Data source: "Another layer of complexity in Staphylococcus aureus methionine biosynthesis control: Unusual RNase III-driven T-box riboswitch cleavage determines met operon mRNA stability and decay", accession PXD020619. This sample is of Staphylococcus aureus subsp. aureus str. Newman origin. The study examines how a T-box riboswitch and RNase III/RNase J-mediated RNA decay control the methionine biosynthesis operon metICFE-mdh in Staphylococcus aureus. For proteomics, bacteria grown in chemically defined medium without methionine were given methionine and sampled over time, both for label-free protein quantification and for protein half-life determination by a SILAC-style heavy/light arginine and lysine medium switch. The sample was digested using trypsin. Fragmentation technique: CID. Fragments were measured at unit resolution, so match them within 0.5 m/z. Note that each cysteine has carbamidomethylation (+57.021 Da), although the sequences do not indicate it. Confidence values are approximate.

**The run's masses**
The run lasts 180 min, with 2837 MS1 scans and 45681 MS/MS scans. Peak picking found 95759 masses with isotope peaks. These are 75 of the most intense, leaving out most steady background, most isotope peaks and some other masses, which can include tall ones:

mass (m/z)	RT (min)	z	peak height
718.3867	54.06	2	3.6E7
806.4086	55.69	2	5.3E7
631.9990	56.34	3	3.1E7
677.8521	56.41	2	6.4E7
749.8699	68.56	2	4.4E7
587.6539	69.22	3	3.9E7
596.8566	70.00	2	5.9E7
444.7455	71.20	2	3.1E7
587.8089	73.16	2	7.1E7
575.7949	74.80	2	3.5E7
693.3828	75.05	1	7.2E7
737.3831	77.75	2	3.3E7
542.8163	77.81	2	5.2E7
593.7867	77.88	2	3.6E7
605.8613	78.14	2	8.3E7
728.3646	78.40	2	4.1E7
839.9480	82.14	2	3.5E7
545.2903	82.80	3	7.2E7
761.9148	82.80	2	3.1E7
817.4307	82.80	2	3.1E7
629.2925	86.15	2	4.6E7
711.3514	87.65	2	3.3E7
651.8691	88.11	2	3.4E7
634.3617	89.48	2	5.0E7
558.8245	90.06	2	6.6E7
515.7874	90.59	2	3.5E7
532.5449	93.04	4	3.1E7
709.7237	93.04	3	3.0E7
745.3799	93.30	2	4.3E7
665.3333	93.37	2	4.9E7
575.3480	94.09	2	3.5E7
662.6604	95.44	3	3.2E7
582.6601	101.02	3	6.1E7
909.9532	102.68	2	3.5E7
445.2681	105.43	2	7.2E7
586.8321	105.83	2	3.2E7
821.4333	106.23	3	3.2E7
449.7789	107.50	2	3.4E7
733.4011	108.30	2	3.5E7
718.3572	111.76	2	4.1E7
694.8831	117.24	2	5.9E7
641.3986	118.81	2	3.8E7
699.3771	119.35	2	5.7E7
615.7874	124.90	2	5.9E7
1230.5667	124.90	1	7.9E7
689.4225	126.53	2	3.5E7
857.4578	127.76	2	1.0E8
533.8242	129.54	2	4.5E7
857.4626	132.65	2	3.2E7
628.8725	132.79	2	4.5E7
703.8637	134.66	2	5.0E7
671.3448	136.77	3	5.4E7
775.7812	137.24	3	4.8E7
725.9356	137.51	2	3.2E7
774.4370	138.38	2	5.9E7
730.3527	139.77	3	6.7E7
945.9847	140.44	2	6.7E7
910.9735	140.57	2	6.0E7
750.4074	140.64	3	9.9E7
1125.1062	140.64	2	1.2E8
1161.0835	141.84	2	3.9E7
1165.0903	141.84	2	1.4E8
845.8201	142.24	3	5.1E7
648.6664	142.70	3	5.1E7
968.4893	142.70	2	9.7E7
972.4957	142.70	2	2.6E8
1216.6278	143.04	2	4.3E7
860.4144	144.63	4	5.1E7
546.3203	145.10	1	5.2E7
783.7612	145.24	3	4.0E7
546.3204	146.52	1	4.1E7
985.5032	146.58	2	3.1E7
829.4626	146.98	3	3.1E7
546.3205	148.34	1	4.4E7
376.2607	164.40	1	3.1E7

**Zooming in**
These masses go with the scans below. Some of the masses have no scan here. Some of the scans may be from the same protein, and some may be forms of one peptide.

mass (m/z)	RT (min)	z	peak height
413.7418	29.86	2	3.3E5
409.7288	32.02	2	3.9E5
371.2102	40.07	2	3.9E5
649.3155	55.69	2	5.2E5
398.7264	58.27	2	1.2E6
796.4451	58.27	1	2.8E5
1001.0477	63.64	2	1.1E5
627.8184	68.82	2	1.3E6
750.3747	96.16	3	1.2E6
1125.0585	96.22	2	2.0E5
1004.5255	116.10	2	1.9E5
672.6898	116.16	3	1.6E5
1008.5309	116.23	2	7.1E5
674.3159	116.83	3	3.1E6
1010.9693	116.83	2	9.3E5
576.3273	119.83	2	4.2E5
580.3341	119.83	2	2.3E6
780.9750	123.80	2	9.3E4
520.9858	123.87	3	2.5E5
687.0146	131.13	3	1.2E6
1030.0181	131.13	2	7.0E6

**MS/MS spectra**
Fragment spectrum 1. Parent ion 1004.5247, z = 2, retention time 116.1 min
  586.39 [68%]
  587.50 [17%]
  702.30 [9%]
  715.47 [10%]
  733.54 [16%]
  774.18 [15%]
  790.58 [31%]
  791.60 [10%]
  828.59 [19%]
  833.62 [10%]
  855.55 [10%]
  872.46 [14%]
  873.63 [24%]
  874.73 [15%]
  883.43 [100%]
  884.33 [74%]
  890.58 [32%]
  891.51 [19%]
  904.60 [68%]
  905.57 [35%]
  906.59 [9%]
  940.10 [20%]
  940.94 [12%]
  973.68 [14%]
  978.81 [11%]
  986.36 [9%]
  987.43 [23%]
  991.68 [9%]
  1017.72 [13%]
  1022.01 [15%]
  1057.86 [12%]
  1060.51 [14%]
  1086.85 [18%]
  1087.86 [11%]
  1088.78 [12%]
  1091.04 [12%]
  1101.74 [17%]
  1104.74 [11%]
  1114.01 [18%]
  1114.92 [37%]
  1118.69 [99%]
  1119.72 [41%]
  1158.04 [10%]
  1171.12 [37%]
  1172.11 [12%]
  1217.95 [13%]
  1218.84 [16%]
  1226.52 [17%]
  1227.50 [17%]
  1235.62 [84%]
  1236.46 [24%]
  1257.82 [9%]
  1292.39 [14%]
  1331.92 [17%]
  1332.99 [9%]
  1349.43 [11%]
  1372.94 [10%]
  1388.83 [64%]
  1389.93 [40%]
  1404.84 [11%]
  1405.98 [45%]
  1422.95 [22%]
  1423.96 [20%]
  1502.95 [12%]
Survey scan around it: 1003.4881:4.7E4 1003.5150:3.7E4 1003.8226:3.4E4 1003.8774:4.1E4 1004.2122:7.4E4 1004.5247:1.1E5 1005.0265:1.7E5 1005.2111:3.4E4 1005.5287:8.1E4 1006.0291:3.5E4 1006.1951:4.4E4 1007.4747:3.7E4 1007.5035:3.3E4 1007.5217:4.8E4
Annotated peaks: 586.39: y5 | 587.50: y5 iso1 | 715.47: y6-H2O | 733.54: y6 | 790.58: y7 | 872.46: b8-H2O | 873.63: b8-NH3 | 874.73: b8-NH3 iso1 | 890.58: b8 | 891.51: b8 iso1 | 904.60: y8 | 905.57: y8 iso1 | 973.68: b9-H2O | 991.68: b9 | 1017.72: y9 | 1104.74: b10 | 1118.69: y10 | 1119.72: y10 iso1 | 1218.84: b11 | 1257.82: b12-H2O | 1331.92: y12 | 1332.99: y12 iso1 | 1388.83: y13 | 1389.93: y13 iso1 | 1404.84: b13-H2O | 1422.95: b13 | 1423.96: b13 iso1 | 1502.95: b14-NH3
Peptide call: TLEYIGNVTINGFPNVEK (0.99)

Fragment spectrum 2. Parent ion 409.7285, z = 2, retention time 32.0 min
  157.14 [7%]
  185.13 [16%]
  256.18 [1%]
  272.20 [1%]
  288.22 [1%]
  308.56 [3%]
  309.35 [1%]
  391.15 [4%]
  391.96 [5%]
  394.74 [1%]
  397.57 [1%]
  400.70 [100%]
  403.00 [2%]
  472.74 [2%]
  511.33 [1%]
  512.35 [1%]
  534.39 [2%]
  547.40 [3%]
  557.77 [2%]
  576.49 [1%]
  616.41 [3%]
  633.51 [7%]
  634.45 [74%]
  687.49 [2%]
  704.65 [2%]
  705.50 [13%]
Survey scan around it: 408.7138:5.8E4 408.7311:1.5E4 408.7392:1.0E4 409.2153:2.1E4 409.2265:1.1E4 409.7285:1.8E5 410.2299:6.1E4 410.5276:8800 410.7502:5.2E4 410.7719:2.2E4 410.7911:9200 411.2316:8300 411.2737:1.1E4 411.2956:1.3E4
Annotated peaks: 157.14: a2 | 185.13: b2 | 400.70: parent-H2O²⁺ | 547.40: y5 | 616.41: y6-H2O | 634.45: y6 | 687.49: y7-H2O | 705.50: y7
Peptide call: IASFSGTK(+8.01) (0.99)

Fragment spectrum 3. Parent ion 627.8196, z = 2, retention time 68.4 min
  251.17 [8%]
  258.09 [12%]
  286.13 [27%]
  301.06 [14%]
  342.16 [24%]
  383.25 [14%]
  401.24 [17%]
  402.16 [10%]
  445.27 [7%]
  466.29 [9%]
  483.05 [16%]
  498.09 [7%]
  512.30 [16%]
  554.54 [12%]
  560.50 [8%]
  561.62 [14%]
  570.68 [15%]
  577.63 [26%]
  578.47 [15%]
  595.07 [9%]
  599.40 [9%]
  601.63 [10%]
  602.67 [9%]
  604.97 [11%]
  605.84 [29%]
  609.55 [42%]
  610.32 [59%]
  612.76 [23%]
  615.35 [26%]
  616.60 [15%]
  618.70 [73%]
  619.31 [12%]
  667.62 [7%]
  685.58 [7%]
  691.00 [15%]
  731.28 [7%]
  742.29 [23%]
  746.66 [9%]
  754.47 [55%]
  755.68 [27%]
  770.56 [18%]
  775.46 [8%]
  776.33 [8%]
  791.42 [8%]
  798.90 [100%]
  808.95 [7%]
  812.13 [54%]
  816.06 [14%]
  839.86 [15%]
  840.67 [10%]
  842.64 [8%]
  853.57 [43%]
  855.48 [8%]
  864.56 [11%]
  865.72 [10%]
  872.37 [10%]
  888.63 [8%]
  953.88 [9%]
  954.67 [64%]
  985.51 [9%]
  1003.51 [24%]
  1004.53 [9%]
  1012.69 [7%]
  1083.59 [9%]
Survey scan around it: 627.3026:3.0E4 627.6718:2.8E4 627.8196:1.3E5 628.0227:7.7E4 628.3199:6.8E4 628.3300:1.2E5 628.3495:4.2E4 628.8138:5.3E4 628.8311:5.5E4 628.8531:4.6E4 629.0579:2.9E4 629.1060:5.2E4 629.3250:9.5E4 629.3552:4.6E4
Annotated peaks: 301.06: b3 | 383.25: y3 | 512.30: y4 | 618.70: parent-H2O²⁺ | 754.47: y6 | 853.57: y7 | 855.48: b8-NH3 | 872.37: b8 | 954.67: y8 | 985.51: b9 | 1083.59: y9
Peptide call: NGETVEIEIDK(+8.01) (0.99)

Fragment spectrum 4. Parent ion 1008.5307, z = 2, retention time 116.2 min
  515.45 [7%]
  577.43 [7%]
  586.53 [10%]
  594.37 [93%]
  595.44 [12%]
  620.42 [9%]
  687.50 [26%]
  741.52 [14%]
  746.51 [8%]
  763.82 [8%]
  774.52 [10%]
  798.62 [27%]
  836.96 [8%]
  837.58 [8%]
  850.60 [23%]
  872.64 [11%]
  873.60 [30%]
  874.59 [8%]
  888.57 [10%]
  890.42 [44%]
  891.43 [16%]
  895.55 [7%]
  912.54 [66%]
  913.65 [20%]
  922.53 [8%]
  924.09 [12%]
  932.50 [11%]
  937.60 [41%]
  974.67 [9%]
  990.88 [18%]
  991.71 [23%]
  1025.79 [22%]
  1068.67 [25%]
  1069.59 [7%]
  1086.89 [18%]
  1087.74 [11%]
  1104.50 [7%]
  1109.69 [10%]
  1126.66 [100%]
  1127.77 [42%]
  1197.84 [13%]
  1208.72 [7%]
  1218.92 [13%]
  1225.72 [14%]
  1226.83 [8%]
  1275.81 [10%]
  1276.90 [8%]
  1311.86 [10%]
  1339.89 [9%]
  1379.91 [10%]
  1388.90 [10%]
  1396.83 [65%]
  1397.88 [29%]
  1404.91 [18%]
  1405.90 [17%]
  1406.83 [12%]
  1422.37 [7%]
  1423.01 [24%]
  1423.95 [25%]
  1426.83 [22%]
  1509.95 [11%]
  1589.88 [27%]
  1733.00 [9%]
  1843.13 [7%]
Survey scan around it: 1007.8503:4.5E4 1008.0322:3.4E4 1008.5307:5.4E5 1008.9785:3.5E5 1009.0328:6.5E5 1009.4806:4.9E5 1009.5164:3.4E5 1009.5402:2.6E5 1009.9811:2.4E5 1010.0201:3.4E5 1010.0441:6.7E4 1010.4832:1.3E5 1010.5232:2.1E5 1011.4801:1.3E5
Against scan 1, this peptide measures about 8.01 Da heavier. The peaks in common include that scan's b8, b9, b10, b11 and b13. Moved by the same mass: scan 1's y5 to 594.37, y6 to 741.52, y7 to 798.62, y8 to 912.54, y9 to 1025.79.
Annotated peaks: 577.43: y5-NH3 | 594.37: y5 | 595.44: y5 iso1 | 620.42: b5 | 741.52: y6 | 746.51: y14-H2O²⁺ | 774.52: b7-NH3 | 798.62: y7 | 836.96: y15²⁺ | 872.64: b8-H2O | 873.60: b8-NH3 | 874.59: b8-NH3 iso1 | 890.42: b8 | 891.43: b8 iso1 | 895.55: y8-NH3 | 912.54: y8 | 913.65: y8 iso1 | 974.67: b9-NH3 | 991.71: b9 | 1025.79: y9 | 1104.50: b10 | 1109.69: y10-NH3 | 1126.66: y10 | 1127.77: y10 iso1 | 1208.72: y11-NH3 | 1218.92: b11 | 1225.72: y11 | 1226.83: y11 iso1 | 1275.81: b12 | 1276.90: b12 iso1 | 1339.89: y12 | 1396.83: y13 | 1397.88: y13 iso1 | 1404.91: b13-H2O | 1405.90: b13-H2O iso1 | 1423.01: b13 | 1423.95: b13 iso1 | 1509.95: y14 | 1733.00: b16
Peptide call: TLEYIGNVTINGFPNVEK(+8.01) (0.99)

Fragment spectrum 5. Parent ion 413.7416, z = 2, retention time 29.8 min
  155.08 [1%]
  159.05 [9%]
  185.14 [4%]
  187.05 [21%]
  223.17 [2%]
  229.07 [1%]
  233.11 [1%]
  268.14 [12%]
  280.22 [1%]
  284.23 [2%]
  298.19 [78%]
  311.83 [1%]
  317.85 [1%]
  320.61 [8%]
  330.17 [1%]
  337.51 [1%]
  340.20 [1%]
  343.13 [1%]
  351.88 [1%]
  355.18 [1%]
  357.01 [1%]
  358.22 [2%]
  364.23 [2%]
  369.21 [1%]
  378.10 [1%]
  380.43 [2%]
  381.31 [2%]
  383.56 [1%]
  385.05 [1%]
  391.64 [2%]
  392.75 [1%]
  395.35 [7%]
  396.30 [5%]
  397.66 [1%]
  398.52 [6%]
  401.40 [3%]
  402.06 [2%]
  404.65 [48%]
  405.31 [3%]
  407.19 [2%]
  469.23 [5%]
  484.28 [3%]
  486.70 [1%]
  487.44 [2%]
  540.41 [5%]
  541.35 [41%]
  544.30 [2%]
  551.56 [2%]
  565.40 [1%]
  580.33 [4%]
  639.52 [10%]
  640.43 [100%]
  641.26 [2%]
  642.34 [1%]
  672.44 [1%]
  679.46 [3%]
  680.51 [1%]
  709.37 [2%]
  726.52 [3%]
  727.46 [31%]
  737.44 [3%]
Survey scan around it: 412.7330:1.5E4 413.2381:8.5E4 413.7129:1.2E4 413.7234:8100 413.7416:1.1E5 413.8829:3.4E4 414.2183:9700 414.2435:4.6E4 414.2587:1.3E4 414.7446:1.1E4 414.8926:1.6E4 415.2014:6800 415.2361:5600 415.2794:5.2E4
Annotated peaks: 159.05: a2 | 187.05: b2 | 268.14: b3-H2O | 404.65: parent-H2O²⁺ | 484.28: y4 | 541.35: y5 | 640.43: y6 | 641.26: y6 iso1 | 709.37: y7-H2O | 727.46: y7
Peptide call: VSVGETVK(+8.01) (0.99)

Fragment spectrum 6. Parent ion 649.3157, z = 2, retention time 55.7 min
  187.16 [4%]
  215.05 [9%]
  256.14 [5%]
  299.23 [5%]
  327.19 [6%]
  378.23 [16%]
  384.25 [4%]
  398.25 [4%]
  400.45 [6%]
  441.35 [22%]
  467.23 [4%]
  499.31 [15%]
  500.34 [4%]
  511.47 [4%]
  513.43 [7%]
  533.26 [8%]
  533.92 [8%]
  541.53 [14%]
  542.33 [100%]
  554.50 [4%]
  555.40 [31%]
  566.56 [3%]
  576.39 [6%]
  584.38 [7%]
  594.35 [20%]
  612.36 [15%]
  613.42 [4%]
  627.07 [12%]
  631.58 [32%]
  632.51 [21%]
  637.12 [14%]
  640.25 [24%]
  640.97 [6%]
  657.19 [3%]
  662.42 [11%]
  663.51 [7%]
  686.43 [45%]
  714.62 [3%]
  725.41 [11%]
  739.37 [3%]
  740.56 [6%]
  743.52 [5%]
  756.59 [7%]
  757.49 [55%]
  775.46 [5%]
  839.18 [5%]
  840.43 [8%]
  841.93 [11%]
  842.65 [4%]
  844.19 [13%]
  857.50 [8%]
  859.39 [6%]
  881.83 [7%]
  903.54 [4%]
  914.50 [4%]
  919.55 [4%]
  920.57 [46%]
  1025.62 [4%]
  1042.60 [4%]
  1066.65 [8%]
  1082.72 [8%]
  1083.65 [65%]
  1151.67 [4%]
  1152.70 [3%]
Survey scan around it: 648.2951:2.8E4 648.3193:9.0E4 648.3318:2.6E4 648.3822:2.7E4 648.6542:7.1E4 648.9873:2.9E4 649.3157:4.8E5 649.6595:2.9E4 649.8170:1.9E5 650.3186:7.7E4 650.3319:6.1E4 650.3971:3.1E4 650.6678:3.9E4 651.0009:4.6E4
Annotated peaks: 187.16: a2 | 215.05: b2 | 256.14: y2 | 378.23: b3 | 384.25: y3 | 441.35: y4 | 513.43: a4 | 541.53: b4 | 542.33: y9²⁺ | 555.40: y5 | 584.38: a5 | 594.35: b5-H2O | 612.36: b5 | 613.42: b5 iso1 | 640.25: parent-H2O²⁺ | 686.43: y6 | 725.41: b6-H2O | 743.52: b6 | 757.49: y7 | 840.43: b7-NH3 | 857.50: b7 | 903.54: y8-NH3 | 914.50: b8 | 920.57: y8 | 1025.62: b9-NH3 | 1042.60: b9 | 1066.65: y9-NH3 | 1083.65: y9
Peptide call: TIYYAMNGQAR(+10.01) (0.99)

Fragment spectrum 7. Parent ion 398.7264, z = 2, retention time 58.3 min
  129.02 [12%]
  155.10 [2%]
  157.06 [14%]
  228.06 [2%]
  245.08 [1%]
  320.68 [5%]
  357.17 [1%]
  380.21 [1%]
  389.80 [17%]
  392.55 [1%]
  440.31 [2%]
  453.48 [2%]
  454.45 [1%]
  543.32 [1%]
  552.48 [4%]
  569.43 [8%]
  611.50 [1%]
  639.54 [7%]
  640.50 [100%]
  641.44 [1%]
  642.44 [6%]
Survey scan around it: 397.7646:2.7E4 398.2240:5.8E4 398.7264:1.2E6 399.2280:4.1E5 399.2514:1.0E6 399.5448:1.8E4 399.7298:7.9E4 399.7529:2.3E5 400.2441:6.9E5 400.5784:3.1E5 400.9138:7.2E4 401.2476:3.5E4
Annotated peaks: 129.02: a2 | 157.06: b2 | 228.06: b3 | 320.68: y5²⁺ | 357.17: b4 | 389.80: parent-H2O²⁺ | 440.31: y3 | 543.32: b5 | 552.48: y4-NH3 | 569.43: y4 | 640.50: y5 | 641.44: y5 iso1 | 642.44: b6
Peptide call: GVAEWVK(+8.01) (0.99)

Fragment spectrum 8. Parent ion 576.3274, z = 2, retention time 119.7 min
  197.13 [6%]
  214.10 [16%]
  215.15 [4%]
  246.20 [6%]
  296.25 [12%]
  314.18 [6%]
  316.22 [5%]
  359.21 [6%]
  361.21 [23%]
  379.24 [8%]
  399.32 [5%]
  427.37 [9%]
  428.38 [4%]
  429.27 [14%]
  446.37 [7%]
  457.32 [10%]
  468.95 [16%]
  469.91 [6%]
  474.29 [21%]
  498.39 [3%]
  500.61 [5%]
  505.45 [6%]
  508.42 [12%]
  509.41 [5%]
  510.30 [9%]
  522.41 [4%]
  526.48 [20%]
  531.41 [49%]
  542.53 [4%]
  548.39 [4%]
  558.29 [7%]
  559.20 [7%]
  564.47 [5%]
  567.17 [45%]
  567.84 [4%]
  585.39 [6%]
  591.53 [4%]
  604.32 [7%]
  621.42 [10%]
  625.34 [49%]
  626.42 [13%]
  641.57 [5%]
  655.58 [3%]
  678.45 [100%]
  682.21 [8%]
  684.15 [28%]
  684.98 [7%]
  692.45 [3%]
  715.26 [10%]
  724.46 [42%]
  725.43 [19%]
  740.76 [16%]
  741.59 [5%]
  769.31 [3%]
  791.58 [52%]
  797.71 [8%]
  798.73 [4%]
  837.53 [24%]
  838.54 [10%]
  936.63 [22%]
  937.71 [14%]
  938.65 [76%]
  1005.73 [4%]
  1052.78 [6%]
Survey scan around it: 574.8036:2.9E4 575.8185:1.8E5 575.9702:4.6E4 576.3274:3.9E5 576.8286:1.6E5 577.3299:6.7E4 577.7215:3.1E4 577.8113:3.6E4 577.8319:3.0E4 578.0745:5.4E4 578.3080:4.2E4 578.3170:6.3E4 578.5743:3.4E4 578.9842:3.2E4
Annotated peaks: 197.13: b2-NH3 | 214.10: b2 | 246.20: y2 | 359.21: y3 | 361.21: b3 | 446.37: a4 | 457.32: b4-NH3 or y4-NH3 | 474.29: y4 or b4 | 531.41: y5 | 567.17: parent-H2O²⁺ | 604.32: b5-NH3 | 621.42: b5 | 678.45: y6 | 791.58: y7 | 938.65: y8 | 1005.73: b9 | 1052.78: y9
Peptide call: VNFLFGDIVK (0.90); else VNFLFGDLVK (0.05)
The sequence fits with Ile and with Leu.

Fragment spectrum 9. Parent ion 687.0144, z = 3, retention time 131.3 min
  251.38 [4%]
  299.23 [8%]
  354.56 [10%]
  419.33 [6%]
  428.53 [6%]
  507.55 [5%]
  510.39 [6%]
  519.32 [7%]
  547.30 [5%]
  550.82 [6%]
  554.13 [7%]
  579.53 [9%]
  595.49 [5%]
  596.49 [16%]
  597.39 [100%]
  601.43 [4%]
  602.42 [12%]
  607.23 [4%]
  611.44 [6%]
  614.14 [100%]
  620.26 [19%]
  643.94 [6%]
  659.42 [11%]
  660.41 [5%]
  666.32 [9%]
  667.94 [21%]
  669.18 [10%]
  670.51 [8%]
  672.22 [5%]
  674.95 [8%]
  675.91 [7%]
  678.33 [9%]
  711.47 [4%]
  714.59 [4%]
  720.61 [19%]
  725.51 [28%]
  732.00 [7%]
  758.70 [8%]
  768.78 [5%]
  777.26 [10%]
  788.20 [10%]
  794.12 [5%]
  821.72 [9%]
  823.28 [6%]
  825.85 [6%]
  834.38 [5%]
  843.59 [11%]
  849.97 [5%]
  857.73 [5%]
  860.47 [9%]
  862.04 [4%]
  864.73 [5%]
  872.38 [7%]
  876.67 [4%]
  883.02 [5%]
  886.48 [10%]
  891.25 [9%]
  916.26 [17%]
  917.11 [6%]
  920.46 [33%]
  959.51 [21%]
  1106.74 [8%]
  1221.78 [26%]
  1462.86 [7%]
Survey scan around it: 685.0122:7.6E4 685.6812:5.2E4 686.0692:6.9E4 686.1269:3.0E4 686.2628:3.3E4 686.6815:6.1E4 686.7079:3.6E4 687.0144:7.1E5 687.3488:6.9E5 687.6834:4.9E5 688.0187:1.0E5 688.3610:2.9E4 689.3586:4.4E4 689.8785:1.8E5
Annotated peaks: 299.23: y5²⁺ | 519.32: b4 | 550.82: y9²⁺ | 597.39: y5 | 602.42: b5-H2O or b10-H2O²⁺ | 611.44: b10²⁺ | 620.26: b5 | 667.94: b11²⁺ | 672.22: y11²⁺ | 711.47: y12-H2O²⁺ | 720.61: y12²⁺ | 725.51: y6 | 732.00: b12²⁺ | 891.25: y15-H2O²⁺ | 959.51: b8 | 1106.74: b9 | 1221.78: b10 | 1462.86: b12
Peptide call: FIEETPELFDIQPSLDR(+10.01) (0.99)

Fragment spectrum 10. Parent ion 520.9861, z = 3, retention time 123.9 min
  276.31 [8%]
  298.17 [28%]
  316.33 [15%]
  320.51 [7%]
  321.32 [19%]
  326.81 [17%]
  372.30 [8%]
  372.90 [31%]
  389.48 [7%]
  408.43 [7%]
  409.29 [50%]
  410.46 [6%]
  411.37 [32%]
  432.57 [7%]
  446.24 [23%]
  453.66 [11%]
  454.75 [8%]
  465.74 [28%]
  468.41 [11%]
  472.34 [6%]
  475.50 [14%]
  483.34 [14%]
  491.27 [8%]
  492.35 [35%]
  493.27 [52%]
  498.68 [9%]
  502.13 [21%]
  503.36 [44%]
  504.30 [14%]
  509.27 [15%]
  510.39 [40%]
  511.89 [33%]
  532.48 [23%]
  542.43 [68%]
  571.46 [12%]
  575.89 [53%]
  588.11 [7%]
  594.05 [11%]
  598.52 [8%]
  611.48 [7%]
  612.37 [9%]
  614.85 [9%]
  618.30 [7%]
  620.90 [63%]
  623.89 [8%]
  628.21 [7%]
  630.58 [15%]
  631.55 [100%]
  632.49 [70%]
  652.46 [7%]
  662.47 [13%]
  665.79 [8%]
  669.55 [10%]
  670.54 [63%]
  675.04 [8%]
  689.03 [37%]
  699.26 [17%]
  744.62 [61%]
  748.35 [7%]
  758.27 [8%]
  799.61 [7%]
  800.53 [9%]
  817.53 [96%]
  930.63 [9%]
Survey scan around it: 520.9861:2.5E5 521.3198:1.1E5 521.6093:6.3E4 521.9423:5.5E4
Annotated peaks: 298.17: y2 | 316.33: b6²⁺ | 321.32: b3 | 372.90: b7²⁺ | 409.29: y6²⁺ | 411.37: y3 | 446.24: b8²⁺ | 465.74: y7²⁺ | 510.39: b9²⁺ | 532.48: b5 | 542.43: y4 | 575.89: b10²⁺ | 620.90: y10²⁺ | 631.55: b6 | 652.46: y5-H2O | 670.54: y5 | 689.03: b12²⁺ | 744.62: b7 | 800.53: y6-NH3 | 817.53: y6 | 930.63: y7
Peptide call: K(+8.01)AIPNVLFQMLLR(+10.01) (0.99)

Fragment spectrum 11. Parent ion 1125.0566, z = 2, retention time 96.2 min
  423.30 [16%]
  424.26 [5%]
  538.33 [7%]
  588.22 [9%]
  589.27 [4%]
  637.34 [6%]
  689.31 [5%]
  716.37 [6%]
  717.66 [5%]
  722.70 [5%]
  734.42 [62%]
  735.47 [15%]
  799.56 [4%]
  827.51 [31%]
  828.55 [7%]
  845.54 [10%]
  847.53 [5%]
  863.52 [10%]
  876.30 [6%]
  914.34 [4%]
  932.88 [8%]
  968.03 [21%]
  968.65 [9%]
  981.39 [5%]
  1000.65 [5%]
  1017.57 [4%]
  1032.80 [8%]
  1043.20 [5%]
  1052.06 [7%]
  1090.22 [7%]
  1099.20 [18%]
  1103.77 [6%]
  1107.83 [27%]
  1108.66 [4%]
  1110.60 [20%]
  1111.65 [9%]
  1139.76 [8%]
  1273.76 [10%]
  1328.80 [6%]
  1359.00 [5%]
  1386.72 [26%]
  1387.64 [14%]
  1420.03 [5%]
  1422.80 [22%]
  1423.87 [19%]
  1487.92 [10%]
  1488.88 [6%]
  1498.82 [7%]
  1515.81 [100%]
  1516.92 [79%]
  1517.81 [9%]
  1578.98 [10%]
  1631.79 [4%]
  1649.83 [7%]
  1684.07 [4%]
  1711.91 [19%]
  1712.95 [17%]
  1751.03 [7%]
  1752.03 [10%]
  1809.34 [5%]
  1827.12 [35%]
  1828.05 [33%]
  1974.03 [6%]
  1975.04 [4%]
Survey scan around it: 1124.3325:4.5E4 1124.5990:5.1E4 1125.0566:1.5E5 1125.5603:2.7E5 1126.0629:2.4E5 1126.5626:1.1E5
Annotated peaks: 423.30: y3 | 424.26: y3 iso1 | 538.33: y4 | 637.34: y5 | 716.37: y6-H2O | 734.42: y6 | 735.47: y6 iso1 | 799.56: a8 | 827.51: b8 | 828.55: b8 iso1 | 845.54: y7-H2O | 863.52: y7 | 932.88: y16²⁺ | 968.03: y17²⁺ | 1032.80: y18²⁺ | 1052.06: b19²⁺ | 1110.60: b11 | 1111.65: b11 iso1 | 1139.76: y9 | 1273.76: b12 | 1386.72: b13 | 1387.64: b13 iso1 | 1422.80: y12 | 1423.87: y12 iso1 | 1498.82: b14-NH3 | 1515.81: b14 | 1516.92: b14 iso1 | 1578.98: y13 | 1631.79: y14-H2O | 1649.83: y14 | 1711.91: b16 | 1712.95: b16 iso1 | 1751.03: y15 | 1827.12: b17 | 1828.05: b17 iso1 | 1974.03: b18 | 1975.04: b18 iso1
Peptide call: GQEALTARPGEYLEPVDFEK (0.99)

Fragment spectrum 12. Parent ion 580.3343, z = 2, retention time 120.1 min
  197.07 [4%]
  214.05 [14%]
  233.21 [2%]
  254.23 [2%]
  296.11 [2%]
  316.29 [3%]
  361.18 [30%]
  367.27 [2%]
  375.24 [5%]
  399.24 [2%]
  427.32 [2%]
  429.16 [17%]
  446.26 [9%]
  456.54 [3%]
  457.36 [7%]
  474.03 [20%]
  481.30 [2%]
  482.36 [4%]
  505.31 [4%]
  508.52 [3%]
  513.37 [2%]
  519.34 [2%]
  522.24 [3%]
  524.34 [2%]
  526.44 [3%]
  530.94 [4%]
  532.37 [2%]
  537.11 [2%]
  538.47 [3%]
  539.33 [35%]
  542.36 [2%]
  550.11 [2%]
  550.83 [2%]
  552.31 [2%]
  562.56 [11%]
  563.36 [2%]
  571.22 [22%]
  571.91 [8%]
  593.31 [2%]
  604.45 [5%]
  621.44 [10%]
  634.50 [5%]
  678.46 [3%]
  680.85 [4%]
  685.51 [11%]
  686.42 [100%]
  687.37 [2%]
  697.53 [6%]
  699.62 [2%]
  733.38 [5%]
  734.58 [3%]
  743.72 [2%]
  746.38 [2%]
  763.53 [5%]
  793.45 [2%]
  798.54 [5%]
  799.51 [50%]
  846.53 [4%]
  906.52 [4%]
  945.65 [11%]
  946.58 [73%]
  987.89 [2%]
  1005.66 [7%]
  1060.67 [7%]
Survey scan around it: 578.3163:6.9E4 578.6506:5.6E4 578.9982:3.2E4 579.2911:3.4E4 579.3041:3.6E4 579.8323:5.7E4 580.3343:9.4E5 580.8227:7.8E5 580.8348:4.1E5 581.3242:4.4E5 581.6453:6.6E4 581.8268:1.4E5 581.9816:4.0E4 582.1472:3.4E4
Relative to scan 8, this peptide measures about 8.01 Da heavier. Recurring here: scan 8's b2, b3, b5 and b9. Moved by the same mass: scan 8's y2 to 254.23, y3 to 367.27, y5 to 539.33, y6 to 686.42, y7 to 799.51.
Annotated peaks: 197.07: b2-NH3 | 214.05: b2 | 254.23: y2 | 361.18: b3 | 367.27: y3 | 446.26: a4 | 457.36: b4-NH3 | 474.03: y8²⁺ | 482.36: y4 | 530.94: y9²⁺ | 539.33: y5 | 571.22: parent-H2O²⁺ | 621.44: b5 | 678.46: b6 | 686.42: y6 | 687.37: y6 iso1 | 793.45: b7 | 799.51: y7 | 906.52: b8 | 946.58: y8 | 1005.66: b9 | 1060.67: y9
Peptide call: VNFLFGDIVK(+8.01) (0.70); else VNFLFGDLVK(+8.01) (0.30)
The sequence fits with Ile and with Leu.

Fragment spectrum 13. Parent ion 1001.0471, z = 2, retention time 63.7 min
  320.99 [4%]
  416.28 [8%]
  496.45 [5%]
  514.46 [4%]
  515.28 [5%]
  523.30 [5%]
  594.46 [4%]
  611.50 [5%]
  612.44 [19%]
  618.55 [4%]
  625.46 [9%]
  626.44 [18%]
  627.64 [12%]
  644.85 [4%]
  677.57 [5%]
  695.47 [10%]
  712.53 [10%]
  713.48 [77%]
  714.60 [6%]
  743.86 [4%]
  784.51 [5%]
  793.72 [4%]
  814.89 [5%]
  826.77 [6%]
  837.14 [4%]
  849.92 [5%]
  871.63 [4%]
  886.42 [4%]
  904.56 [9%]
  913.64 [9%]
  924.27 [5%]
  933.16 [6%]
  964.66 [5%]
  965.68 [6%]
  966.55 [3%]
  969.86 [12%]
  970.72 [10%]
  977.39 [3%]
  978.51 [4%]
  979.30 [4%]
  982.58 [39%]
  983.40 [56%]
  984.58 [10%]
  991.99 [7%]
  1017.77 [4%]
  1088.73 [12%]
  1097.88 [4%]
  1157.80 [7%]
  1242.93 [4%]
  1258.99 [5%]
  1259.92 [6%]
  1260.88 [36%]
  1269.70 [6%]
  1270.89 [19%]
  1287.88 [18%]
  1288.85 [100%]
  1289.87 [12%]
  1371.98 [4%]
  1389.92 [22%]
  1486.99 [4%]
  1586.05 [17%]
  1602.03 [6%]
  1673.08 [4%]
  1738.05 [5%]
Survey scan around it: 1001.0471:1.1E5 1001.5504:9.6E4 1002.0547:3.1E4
Annotated peaks: 416.28: y4 | 515.28: y5 | 594.46: b5-H2O | 612.44: b5 | 695.47: y7-H2O or y13²⁺ | 713.48: y7 | 714.60: y7 iso1 | 826.77: y8 | 886.42: b7-H2O | 904.56: b7 | 913.64: y9 | 1017.77: b8 | 1088.73: b9 | 1097.88: y11 | 1157.80: b10-H2O | 1270.89: b11-H2O | 1288.85: b11 | 1289.87: b11 iso1 | 1389.92: y13 | 1486.99: b13 | 1586.05: b14 | 1602.03: y15 | 1673.08: b15 | 1738.05: y16
Peptide call: R(+10.01)PK(+8.01)PDYELASIPTVSSSK(+8.01) (0.99)

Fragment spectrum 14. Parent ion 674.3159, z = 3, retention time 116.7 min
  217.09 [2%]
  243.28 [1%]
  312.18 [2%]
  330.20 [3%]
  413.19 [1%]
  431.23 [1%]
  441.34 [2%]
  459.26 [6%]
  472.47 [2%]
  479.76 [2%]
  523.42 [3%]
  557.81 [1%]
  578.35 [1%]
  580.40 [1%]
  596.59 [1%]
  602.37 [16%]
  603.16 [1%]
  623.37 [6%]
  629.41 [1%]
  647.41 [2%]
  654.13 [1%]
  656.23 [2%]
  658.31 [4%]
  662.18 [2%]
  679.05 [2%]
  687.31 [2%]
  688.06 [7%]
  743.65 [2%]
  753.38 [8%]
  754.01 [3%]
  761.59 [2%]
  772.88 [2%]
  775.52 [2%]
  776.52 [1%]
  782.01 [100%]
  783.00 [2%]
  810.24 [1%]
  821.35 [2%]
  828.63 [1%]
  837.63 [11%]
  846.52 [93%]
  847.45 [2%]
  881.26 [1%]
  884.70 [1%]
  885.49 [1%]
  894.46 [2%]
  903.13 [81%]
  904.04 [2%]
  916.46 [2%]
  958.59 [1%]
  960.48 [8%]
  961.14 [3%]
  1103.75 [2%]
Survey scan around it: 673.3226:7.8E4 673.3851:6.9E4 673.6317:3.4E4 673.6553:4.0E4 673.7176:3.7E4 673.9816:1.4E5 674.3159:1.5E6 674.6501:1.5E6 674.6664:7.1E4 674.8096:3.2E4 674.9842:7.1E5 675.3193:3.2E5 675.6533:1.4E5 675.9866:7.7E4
Annotated peaks: 217.09: b2 | 330.20: b3 | 441.34: b4-H2O | 459.26: b4 | 602.37: y15³⁺ | 623.37: y10²⁺ | 658.31: y5 | 688.06: y11²⁺ | 753.38: y12²⁺ | 775.52: b13²⁺ | 782.01: y13²⁺ | 821.35: y6 | 837.63: y14-H2O²⁺ | 846.52: y14²⁺ | 903.13: y15²⁺ | 960.48: y16²⁺
Peptide call: TDIEGMESLSHYWSTVR(+10.01) (0.99)

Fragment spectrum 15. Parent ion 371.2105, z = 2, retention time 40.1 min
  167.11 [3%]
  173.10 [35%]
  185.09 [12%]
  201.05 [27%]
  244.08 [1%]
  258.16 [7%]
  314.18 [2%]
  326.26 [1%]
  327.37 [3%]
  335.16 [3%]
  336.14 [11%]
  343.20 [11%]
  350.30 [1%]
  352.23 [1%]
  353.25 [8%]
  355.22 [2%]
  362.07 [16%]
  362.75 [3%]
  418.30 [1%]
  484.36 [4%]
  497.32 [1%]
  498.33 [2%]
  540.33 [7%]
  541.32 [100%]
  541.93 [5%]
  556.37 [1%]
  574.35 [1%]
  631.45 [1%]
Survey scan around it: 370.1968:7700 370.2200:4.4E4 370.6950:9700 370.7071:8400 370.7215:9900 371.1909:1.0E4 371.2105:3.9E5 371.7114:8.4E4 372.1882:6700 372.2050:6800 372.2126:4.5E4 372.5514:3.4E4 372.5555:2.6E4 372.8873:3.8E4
Annotated peaks: 167.11: y1-H2O | 173.10: a2 | 185.09: y1 | 201.05: b2 | 258.16: b3 | 314.18: y2 | 343.20: a4 | 362.07: parent-H2O²⁺ | 484.36: y4 | 541.32: y5
Peptide call: SLGLGER(+10.01) (0.99)

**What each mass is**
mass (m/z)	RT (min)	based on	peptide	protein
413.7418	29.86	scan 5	VSVGETVK(+8.01)	pycA
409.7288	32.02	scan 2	IASFSGTK(+8.01)	pycA
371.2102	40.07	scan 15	SLGLGER(+10.01)	pycA
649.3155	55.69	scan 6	TIYYAMNGQAR(+10.01)	pycA
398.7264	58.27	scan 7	GVAEWVK(+8.01)	pycA
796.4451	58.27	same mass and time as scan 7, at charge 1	GVAEWVK(+8.01)	pycA
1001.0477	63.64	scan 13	R(+10.01)PK(+8.01)PDYELASIPTVSSSK(+8.01)	pycA
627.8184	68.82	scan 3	NGETVEIEIDK(+8.01)	pycA
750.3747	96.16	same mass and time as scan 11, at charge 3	GQEALTARPGEYLEPVDFEK	pycA
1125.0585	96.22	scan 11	GQEALTARPGEYLEPVDFEK	pycA
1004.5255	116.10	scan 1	TLEYIGNVTINGFPNVEK	pycA
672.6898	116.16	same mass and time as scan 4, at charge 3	TLEYIGNVTINGFPNVEK(+8.01)	pycA
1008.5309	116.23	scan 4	TLEYIGNVTINGFPNVEK(+8.01)	pycA
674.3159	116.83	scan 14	TDIEGMESLSHYWSTVR(+10.01)	pycA
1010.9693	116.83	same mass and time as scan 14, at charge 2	TDIEGMESLSHYWSTVR(+10.01)	pycA
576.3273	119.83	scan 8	VNFLFGDIVK	pycA
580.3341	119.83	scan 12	VNFLFGDIVK(+8.01) (I or L uncertain)	pycA
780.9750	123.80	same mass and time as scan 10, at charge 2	K(+8.01)AIPNVLFQMLLR(+10.01)	pycA
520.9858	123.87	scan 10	K(+8.01)AIPNVLFQMLLR(+10.01)	pycA
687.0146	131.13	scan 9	FIEETPELFDIQPSLDR(+10.01)	pycA
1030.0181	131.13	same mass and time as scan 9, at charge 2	FIEETPELFDIQPSLDR(+10.01)	pycA

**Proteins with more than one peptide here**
- Scans 1, 2, 3, 4, 5, 6, 7, 8, 9, 10, 11, 12, 13, 14 and 15: 13 peptides of Pyruvate carboxylase (pycA, A0A0H3JRU9). These scans cover residues 449-465, 469-512, 522-528, 602-614, 796-812, 848-854, 865-874, 938-957, 1012-1022, 1043-1053 and 1093-1100 of its 1150 residues.